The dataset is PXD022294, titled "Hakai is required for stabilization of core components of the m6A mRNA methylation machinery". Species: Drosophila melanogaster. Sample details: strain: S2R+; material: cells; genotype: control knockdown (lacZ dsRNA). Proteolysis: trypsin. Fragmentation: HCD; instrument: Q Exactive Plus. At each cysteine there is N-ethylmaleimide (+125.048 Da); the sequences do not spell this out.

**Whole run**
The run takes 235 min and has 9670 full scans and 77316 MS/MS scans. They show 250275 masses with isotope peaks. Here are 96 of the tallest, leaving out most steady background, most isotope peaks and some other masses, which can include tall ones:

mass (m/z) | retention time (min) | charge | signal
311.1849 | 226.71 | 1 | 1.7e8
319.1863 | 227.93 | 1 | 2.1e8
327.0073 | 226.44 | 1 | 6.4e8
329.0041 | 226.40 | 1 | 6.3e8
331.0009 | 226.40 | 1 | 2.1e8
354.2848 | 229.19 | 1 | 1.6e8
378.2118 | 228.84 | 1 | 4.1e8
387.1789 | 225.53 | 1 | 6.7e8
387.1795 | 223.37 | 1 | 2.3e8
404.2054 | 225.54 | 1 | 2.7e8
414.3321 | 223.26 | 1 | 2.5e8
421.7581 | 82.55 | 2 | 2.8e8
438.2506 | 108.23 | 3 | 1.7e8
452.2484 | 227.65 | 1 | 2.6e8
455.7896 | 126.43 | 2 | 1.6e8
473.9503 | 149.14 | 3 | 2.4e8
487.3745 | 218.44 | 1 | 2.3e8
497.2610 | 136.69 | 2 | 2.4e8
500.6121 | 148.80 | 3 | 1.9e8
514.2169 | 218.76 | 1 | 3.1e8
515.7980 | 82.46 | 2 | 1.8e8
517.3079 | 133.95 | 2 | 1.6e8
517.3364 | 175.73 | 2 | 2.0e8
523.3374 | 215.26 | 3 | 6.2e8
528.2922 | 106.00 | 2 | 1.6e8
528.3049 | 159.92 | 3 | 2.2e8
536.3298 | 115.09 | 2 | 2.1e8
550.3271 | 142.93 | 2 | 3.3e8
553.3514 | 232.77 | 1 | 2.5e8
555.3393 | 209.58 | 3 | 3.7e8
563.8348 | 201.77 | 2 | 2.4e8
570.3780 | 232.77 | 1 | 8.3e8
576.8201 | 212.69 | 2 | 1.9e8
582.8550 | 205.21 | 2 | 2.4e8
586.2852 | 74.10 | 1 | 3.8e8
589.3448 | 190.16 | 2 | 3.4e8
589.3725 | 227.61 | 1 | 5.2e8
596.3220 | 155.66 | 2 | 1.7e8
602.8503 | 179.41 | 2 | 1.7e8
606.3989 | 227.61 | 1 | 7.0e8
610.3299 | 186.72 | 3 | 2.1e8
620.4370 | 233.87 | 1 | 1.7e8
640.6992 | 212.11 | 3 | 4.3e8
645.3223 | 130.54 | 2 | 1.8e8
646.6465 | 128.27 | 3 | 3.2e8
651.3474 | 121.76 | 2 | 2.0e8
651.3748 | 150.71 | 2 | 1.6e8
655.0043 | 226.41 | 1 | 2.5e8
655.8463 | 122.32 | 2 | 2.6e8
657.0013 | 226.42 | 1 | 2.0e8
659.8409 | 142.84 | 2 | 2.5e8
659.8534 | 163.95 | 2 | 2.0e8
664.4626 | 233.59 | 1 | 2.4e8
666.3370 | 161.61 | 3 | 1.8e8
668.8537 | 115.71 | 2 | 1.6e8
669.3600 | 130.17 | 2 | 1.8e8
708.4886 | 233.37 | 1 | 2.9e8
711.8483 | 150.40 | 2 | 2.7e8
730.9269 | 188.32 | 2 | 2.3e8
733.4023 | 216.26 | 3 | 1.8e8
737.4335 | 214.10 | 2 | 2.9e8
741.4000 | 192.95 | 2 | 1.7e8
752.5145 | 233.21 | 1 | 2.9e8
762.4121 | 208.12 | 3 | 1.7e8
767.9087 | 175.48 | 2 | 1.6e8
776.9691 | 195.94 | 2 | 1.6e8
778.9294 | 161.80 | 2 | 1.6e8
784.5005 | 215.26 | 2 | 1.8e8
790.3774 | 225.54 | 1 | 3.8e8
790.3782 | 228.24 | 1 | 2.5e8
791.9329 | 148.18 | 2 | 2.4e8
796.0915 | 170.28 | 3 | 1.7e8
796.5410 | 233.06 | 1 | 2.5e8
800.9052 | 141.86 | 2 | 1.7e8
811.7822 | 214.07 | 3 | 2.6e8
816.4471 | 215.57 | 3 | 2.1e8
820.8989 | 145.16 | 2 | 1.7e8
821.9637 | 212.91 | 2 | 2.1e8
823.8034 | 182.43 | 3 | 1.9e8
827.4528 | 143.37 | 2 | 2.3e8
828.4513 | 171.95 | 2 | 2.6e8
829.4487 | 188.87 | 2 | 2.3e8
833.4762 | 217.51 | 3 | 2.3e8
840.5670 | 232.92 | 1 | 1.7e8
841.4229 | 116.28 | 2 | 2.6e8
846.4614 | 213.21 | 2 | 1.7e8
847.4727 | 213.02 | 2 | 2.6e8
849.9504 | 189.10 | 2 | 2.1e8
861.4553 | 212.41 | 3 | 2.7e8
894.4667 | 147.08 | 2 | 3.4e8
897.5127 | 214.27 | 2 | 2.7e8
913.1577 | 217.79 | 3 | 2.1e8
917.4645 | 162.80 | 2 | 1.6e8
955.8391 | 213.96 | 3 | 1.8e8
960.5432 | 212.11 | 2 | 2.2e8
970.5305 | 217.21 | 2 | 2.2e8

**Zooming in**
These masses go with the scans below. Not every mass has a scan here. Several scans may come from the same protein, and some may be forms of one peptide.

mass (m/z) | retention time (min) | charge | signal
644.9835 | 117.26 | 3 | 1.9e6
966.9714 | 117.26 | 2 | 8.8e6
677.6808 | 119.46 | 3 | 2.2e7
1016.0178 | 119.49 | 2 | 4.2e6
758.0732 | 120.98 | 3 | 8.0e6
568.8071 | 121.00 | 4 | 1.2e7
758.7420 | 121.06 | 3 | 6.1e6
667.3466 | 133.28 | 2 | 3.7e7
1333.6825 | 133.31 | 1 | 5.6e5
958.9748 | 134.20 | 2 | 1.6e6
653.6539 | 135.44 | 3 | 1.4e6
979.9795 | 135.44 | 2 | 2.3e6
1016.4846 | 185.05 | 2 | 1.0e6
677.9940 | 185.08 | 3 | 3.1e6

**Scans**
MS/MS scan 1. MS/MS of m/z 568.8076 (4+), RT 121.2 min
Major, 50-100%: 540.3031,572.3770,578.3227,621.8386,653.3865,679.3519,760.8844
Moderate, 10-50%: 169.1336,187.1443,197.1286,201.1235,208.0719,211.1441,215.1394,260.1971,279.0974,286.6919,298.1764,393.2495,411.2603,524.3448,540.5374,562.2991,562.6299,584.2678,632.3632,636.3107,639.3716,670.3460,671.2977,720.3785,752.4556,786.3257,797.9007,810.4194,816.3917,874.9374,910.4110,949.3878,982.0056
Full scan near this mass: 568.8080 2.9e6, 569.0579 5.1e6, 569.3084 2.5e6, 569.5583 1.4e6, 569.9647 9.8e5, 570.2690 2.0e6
Candidates, best first:
1. IPVTLEVYDSPEKNDPSKLK [99%]
From: N-terminal kinase-like protein (yata, Q9VAH7)
Fragment matches: y12++ (679.3519); y11++ (621.8386); y5 (572.3770); y13++ (760.8844); y10++ (578.3227); b6 (653.3865); int. PVTLE (540.3031); b7 (752.4556); int. PVTLEV (639.3716); int. PV-CO (169.1336); y14++ (810.4194); y5++ (286.6919); int. YD (279.0974); b4 (411.2603); y17++ (982.0056); y15++ (874.9374); int. PVT (298.1764); y19++++ (540.5374); int. PV (197.1286); y12-H2O++ (670.3460); int. PEKND (584.2678); int. TL-CO (187.1443); b5 (524.3448); y19+++ (720.3785); b2 (211.1441); b4-H2O (393.2495); y2 (260.1971); int. VT (201.1235); int. TL (215.1394)

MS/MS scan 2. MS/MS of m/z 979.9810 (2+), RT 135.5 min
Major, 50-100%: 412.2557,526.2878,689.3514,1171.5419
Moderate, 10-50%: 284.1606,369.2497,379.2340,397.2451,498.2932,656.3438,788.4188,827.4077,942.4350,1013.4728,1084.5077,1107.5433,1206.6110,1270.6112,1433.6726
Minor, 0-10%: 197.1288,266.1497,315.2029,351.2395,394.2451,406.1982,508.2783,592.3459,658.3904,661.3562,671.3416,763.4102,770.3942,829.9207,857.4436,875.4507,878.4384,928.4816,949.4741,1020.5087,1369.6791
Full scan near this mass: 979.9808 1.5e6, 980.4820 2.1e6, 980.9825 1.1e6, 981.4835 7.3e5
Candidates, best first:
1. [Delta:H(2)C(2)]-LGSLEYVSAADGNPM[Oxidation]PPAK [85%]
From: N-terminal kinase-like protein (yata, Q9VAH7)
Fragment matches: b5 (526.2878); b6 (689.3514); y4 (412.2557); y12 (1171.5419); y6 (656.3438); b3 (284.1606); b7 (788.4188); y10 (1013.4728); b4 (397.2451); a4 (369.2497); y12-CH4SO (1107.5433); y13 (1270.6112); y9 (942.4350); b4-H2O (379.2340); y8 (827.4077); y11 (1084.5077); y14 (1433.6726); a5 (498.2932); y13-CH4SO (1206.6110); b3-H2O (266.1497); y10-CH4SO (949.4741); a6 (661.3562); y9-CH4SO (878.4384); y11-CH4SO (1020.5087); b9-H2O (928.4816); y14-CH4SO (1369.6791); b8-H2O (857.4436); b2 (197.1288); y4-H2O (394.2451); y3 (315.2029); y8-CH4SO (763.4102); y6-CH4SO (592.3459); b5-H2O (508.2783); b6-H2O (671.3416); int. LEY (406.1982); y7 (770.3942); b8 (875.4507)

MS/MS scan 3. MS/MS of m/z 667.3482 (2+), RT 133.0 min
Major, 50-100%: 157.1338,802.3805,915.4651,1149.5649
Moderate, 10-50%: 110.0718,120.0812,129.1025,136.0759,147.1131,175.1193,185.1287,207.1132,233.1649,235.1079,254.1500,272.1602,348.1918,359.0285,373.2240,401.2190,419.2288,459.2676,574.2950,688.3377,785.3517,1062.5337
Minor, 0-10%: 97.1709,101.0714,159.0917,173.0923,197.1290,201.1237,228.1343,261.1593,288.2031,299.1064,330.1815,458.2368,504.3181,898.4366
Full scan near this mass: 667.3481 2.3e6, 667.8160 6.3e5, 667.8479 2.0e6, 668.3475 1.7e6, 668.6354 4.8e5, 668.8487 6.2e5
Candidates, best first:
1. ALSFLNNDGNLR [99%]
From: N-terminal kinase-like protein (yata, Q9VAH7)
Fragment matches: y7 (802.3805); y8 (915.4651); a2 (157.1338); y10 (1149.5649); b2 (185.1287); immonium F (120.0812); int. SF-CO (207.1132); y4 (459.2676); int. SF (235.1079); y6 (688.3377); b3 (272.1602); y1 (175.1193); y9 (1062.5337); b3-H2O (254.1500); b4-H2O (401.2190); y5 (574.2950); b4 (419.2288); int. LSF (348.1918); int. FL-CO (233.1649); y7-NH3 (785.3517); int. LS (201.1237); y8++ (458.2368); int. LSF-H2O (330.1815); int. LN (228.1343); int. FL (261.1593); y2 (288.2031); y8-NH3 (898.4366)

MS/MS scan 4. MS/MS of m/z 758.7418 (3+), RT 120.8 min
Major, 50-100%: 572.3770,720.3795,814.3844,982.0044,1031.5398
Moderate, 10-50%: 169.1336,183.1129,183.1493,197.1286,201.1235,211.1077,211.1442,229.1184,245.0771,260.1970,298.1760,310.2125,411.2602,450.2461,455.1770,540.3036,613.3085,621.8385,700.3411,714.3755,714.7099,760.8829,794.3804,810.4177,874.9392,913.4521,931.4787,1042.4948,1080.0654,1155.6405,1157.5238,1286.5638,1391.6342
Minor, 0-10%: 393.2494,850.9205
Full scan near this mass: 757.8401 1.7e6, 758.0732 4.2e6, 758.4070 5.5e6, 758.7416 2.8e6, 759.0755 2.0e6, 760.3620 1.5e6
Candidates, best first:
1. IPVTLEVYDSPEKNDPSKLK as its M+2 isotope [99%]
From: N-terminal kinase-like protein (yata, Q9VAH7)
Fragment matches: y17++ (982.0044); y19+++ (720.3795); y5 (572.3770); y18++ (1031.5398); int. PV-CO (169.1336); int. VT (201.1235); b2 (211.1442); y15++ (874.9392); y11++ (621.8385); int. PV (197.1286); y16++ (931.4787); y19++ (1080.0654); a2 (183.1493); int. PVT (298.1760); y14++ (810.4177); y13++ (760.8829); int. VT-H2O (183.1129); b4 (411.2602); int. EV (229.1184); int. EV-H2O (211.1077); b3 (310.2125); y2 (260.1970); y10 (1155.6405); int. PVTLE (540.3036); b15++ (850.9205); b4-H2O (393.2494)

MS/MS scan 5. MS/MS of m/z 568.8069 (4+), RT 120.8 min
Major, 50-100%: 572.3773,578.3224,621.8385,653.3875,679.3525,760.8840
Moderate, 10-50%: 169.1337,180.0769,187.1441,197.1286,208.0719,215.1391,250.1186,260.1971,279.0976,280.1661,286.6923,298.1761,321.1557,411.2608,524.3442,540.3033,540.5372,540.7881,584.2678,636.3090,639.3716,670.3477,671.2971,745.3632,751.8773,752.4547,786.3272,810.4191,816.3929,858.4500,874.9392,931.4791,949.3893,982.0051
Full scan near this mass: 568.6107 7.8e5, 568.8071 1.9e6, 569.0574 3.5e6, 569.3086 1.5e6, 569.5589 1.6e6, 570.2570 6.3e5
Same precursor as scan 1 and at about the same time. Recurring here: that scan's y10++, y11++, y12++, y13++, y14++, y15++, y17++ and y19++++.
Candidates, best first:
1. IPVTLEVYDSPEKNDPSKLK [99%]
From: N-terminal kinase-like protein (yata, Q9VAH7)
Fragment matches: y12++ (679.3525); y5 (572.3773); y11++ (621.8385); y10++ (578.3224); y13++ (760.8840); b6 (653.3875); int. PVTLE (540.3033); b7 (752.4547); int. PVTLEV (639.3716); int. PV-CO (169.1337); y14++ (810.4191); int. YD (279.0976); y5++ (286.6923); b4 (411.2608); y15++ (874.9392); int. PV (197.1286); y12-H2O++ (670.3477); y17++ (982.0051); int. PEKND (584.2678); int. PVT (298.1761); int. TL-CO (187.1441); y19++++ (540.5372); y19++++ iso1 (540.7881); b5 (524.3442); y13-H2O++ (751.8773); y2 (260.1971); int. TL (215.1391); int. PVT-H2O (280.1661); y16++ (931.4791)

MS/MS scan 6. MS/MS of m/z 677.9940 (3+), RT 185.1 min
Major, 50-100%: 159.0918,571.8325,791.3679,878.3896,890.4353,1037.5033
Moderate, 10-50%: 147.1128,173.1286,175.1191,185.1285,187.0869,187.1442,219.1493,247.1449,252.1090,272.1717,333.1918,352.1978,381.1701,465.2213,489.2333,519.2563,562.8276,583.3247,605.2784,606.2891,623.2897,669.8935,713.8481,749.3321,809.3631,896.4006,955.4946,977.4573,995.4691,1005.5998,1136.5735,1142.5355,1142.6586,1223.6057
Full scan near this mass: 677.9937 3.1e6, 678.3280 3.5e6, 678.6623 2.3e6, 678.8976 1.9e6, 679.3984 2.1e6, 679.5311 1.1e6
Candidates, best first:
1. HNNVSAWSVFVNASGEWK [99%]
From: N-terminal kinase-like protein (yata, Q9VAH7)
Fragment matches: y7 (791.3679); b8-H2O (878.3896); y9 (1037.5033); y8 (890.4353); immonium W (159.0918); b9 (995.4691); y5 (606.2891); b6 (623.2897); y2 (333.1918); b8 (896.4006); y4 (519.2563); b9-H2O++ (489.2333); b9-H2O (977.4573); int. VF-CO (219.1493); b4 (465.2213); b7 (809.3631); b10 (1142.5355); y1 (147.1128); int. VF (247.1449); b6-H2O (605.2784); y10 (1136.5735); y11 (1223.6057); b2 (252.1090); b13++ (713.8481)

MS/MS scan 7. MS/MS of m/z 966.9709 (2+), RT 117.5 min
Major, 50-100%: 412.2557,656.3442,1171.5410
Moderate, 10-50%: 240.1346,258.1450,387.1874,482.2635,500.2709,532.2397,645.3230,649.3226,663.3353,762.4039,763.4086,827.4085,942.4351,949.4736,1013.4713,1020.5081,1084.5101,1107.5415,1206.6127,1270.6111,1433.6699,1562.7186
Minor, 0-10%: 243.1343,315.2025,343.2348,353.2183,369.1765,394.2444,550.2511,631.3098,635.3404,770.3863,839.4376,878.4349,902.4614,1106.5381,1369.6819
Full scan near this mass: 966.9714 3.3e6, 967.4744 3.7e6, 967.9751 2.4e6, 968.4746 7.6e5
Relative to scan 2, the neutral mass is about 26.02 Da lighter. Shared peaks include that scan's y7, y8, y9, y10, y11, y12, y13 and y14. Moved by the same mass: that scan's b3 to 258.1450, b5 to 500.2709, b6 to 663.3353, b7 to 762.4039.
Candidates, best first:
1. LGSLEYVSAADGNPM[Oxidation]PPAK [99%]
From: N-terminal kinase-like protein (yata, Q9VAH7)
Fragment matches: y12 (1171.5410); y4 (412.2557); y6 (656.3442); y10 (1013.4713); y13 (1270.6111); y12-CH4SO (1107.5415); y9 (942.4351); y8 (827.4085); y14 (1433.6699); y11 (1084.5101); b3 (258.1450); b6 (663.3353); y10-CH4SO (949.4736); y13-CH4SO (1206.6127); y8-CH4SO (763.4086); b3-H2O (240.1346); b7 (762.4039); b5 (500.2709); b6-H2O (645.3230); y15 (1562.7186); int. GSLE (387.1874); y11-CH4SO (1020.5081); b5-H2O (482.2635); y9-CH4SO (878.4349); a6 (635.3404); int. LE (243.1343); y3 (315.2025); y14-CH4SO (1369.6819); b4-H2O (353.2183); y7 (770.3863); b11 (1106.5381); y4-H2O (394.2444); b9-H2O (902.4614)

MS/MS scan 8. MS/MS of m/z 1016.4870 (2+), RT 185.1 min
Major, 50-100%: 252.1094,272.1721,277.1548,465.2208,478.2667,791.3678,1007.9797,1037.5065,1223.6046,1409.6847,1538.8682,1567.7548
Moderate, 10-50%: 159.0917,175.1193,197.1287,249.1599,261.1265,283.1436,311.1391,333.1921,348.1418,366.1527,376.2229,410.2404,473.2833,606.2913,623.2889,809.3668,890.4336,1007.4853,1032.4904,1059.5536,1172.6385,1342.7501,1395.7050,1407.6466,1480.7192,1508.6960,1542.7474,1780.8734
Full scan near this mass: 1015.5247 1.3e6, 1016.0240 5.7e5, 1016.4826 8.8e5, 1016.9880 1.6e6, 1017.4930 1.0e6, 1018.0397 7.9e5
The same neutral mass as scan 6, in a different charge state and at about the same time. Shared peaks include scan 6's b6, b7, y2, y5, y7, y8, y9 and y11.
Candidates, best first:
1. HNNVSAWSVFVNASGEWK [99%]
From: N-terminal kinase-like protein (yata, Q9VAH7)
Fragment matches: b2 (252.1094); y14 (1567.7548); b4 (465.2208); precursor-NH3++ (1007.9797); y11 (1223.6046); y7 (791.3678); y12 (1409.6847); y9 (1037.5065); y2 (333.1921); precursor-H2O++ (1007.4853); b3 (366.1527); b6 (623.2889); y5 (606.2913); y13 (1480.7192); y16 (1780.8734); b7 (809.3668); y8 (890.4336); b3-H2O (348.1418); immonium W (159.0917)

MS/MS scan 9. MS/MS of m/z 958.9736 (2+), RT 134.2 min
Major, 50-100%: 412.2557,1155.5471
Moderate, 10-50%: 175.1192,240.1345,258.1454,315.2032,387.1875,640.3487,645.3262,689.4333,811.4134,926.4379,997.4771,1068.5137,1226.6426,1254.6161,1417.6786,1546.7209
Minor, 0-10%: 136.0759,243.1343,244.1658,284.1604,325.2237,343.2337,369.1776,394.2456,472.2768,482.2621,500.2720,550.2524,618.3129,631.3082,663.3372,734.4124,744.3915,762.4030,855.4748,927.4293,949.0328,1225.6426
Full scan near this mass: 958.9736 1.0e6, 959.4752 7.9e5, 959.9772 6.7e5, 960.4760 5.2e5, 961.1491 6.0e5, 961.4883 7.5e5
Compared with scan 7, this peptide measures about 15.99 Da lighter. The peaks in common include scan 7's b3, b5, b6, b7, y3 and y4. Shifted by that mass: scan 7's y6 to 640.3487, y8 to 811.4134, y9 to 926.4379, y10 to 997.4771, y11 to 1068.5137.
Candidates, best first:
1. LGSLEYVSAADGNPMPPAK [99%]
From: N-terminal kinase-like protein (yata, Q9VAH7)
Fragment matches: y4 (412.2557); y12 (1155.5471); y13 (1254.6161); y14 (1417.6786); y10 (997.4771); y11 (1068.5137); y9 (926.4379); y8 (811.4134); y15 (1546.7209); b3 (258.1454); y6 (640.3487); b6-H2O (645.3262); y3 (315.2032); b3-H2O (240.1345); int. GSLE (387.1875); b7 (762.4030); b5 (500.2720); int. LE (243.1343); b6 (663.3372); b5-H2O (482.2621); y4-H2O (394.2456); b7-H2O (744.3915); immonium Y (136.0759); a7 (734.4124); a5 (472.2768)

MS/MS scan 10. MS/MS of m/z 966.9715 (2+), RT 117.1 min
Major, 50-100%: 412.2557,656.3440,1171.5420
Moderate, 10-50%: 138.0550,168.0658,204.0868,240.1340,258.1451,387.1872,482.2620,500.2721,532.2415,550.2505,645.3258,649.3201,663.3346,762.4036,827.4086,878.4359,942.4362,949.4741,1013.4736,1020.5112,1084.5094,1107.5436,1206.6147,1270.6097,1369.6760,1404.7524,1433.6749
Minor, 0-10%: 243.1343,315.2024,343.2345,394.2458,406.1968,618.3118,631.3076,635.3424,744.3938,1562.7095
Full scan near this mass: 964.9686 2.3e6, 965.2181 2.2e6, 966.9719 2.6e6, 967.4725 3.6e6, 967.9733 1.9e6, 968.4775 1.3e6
Same precursor as scan 7 and at about the same time. The peaks in common include scan 7's y8, y9, y10, y11, y12, y13, y14 and y15.
Candidates, best first:
1. LGSLEYVSAADGNPM[Oxidation]PPAK [99%]
From: N-terminal kinase-like protein (yata, Q9VAH7)
Fragment matches: y12 (1171.5420); y4 (412.2557); y6 (656.3440); y12-CH4SO (1107.5436); y10 (1013.4736); y13 (1270.6097); y9 (942.4362); y11 (1084.5094); y8 (827.4086); y14 (1433.6749); b3 (258.1451); y13-CH4SO (1206.6147); y10-CH4SO (949.4741); b7 (762.4036); b6-H2O (645.3258); y14-CH4SO (1369.6760); int. GSLE (387.1872); b3-H2O (240.1340); b6 (663.3346); b5-H2O (482.2620); b5 (500.2721); y9-CH4SO (878.4359); y11-CH4SO (1020.5112); y3 (315.2024); b7-H2O (744.3938); int. LE (243.1343); y15 (1562.7095); int. LEY (406.1968); y4-H2O (394.2458); a6 (635.3424)

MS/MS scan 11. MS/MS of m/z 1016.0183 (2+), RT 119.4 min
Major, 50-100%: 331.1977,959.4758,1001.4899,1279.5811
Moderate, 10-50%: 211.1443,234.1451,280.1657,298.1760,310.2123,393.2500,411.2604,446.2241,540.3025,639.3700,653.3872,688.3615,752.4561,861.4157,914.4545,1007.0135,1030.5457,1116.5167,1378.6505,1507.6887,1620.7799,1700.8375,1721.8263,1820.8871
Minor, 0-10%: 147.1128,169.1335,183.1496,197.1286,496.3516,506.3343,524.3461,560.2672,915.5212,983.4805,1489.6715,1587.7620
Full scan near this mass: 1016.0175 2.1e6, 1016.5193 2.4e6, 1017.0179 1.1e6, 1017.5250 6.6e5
Compared with scan 5, this peptide measures about 241.18 Da lighter. Shared peaks include that scan's b4, b5, b6 and b7. Shifted by that mass, divided by the ion's charge: scan 5's y5 to 331.1977 (y3 here), y17++ to 861.4157 (y15++ here).
Candidates, best first:
1. IPVTLEVYDSPEKNDPSK [99%]
From: N-terminal kinase-like protein (yata, Q9VAH7)
Fragment matches: y3 (331.1977); y11 (1279.5811); y17++ (959.4758); y9 (1001.4899); b15 (1700.8375); y13 (1507.6887); y12 (1378.6505); b6 (653.3872); y10 (1116.5167); b4 (411.2604); y8 (914.4545); b9 (1030.5457); int. PVTLE (540.3025); b7 (752.4561); b2 (211.1443); precursor-H2O++ (1007.0135); b4-H2O (393.2500); y15++ (861.4157); int. PVTLEV (639.3700); y15 (1721.8263); y14 (1620.7799); int. PVT-H2O (280.1657); b3 (310.2123); y16 (1820.8871); int. PVT (298.1760); y2 (234.1451); y4 (446.2241); y6 (688.3615); a2 (183.1496); y5 (560.2672); int. PV (197.1286); y13-H2O (1489.6715); a5 (496.3516); b5-H2O (506.3343); b5 (524.3461); int. PV-CO (169.1335); y9-H2O (983.4805); b8 (915.5212); y1 (147.1128)

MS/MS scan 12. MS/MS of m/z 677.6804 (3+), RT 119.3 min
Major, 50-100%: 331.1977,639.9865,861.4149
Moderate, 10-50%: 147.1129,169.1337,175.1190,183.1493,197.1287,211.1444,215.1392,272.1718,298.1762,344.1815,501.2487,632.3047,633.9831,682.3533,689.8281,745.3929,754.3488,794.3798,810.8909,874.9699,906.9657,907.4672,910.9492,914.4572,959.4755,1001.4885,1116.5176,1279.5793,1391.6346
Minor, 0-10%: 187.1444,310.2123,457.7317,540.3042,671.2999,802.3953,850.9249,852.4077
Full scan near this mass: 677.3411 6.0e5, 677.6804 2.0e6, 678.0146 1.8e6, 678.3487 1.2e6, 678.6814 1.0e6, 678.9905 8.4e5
The same neutral mass as scan 11, at another charge and at about the same time. Shared peaks include that scan's y1, y3, y8, y9, y10, y11, y15++ and y17++.
Candidates, best first:
1. IPVTLEVYDSPEKNDPSK [99%]
From: N-terminal kinase-like protein (yata, Q9VAH7)
Fragment matches: y15++ (861.4149); y17+++ (639.9865); y3 (331.1977); int. PV-CO (169.1337); y16++ (910.9492); y17++ (959.4755); a2 (183.1493); int. PV (197.1287); y13++ (754.3488); y9++ (501.2487); b2 (211.1444); y14++ (810.8909); y8 (914.4572); y11 (1279.5793); int. PVT (298.1762); y12++ (689.8281); y9 (1001.4885); y10 (1116.5176); y1 (147.1129); int. TL (215.1392); int. TLE (344.1815); y15-H2O++ (852.4077); y8++ (457.7317); b3 (310.2123); int. TL-CO (187.1444); int. PVTLE (540.3042); b15++ (850.9249)

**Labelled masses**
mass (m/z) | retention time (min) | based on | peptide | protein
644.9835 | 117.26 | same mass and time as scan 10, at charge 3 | LGSLEYVSAADGNPM[Oxidation]PPAK | yata
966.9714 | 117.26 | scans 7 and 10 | LGSLEYVSAADGNPM[Oxidation]PPAK | yata
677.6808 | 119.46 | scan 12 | IPVTLEVYDSPEKNDPSK | yata
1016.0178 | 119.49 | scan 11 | IPVTLEVYDSPEKNDPSK | yata
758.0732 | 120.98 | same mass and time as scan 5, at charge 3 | IPVTLEVYDSPEKNDPSKLK | yata
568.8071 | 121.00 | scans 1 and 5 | IPVTLEVYDSPEKNDPSKLK | yata
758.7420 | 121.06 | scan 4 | IPVTLEVYDSPEKNDPSKLK as its M+2 isotope | yata
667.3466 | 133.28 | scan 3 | ALSFLNNDGNLR | yata
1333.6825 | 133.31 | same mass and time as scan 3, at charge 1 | ALSFLNNDGNLR | yata
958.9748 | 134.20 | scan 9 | LGSLEYVSAADGNPMPPAK | yata
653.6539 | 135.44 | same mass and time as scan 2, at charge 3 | [Delta:H(2)C(2)]-LGSLEYVSAADGNPM[Oxidation]PPAK | yata
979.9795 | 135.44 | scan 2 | [Delta:H(2)C(2)]-LGSLEYVSAADGNPM[Oxidation]PPAK | yata
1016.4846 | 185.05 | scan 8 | HNNVSAWSVFVNASGEWK | yata
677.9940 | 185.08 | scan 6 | HNNVSAWSVFVNASGEWK | yata

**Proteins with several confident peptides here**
- Scans 1, 2, 3, 4, 5, 6, 7, 8, 9, 10, 11 and 12: 5 peptides of N-terminal kinase-like protein (yata, Q9VAH7). These scans cover residues 128-196 of its 873 residues.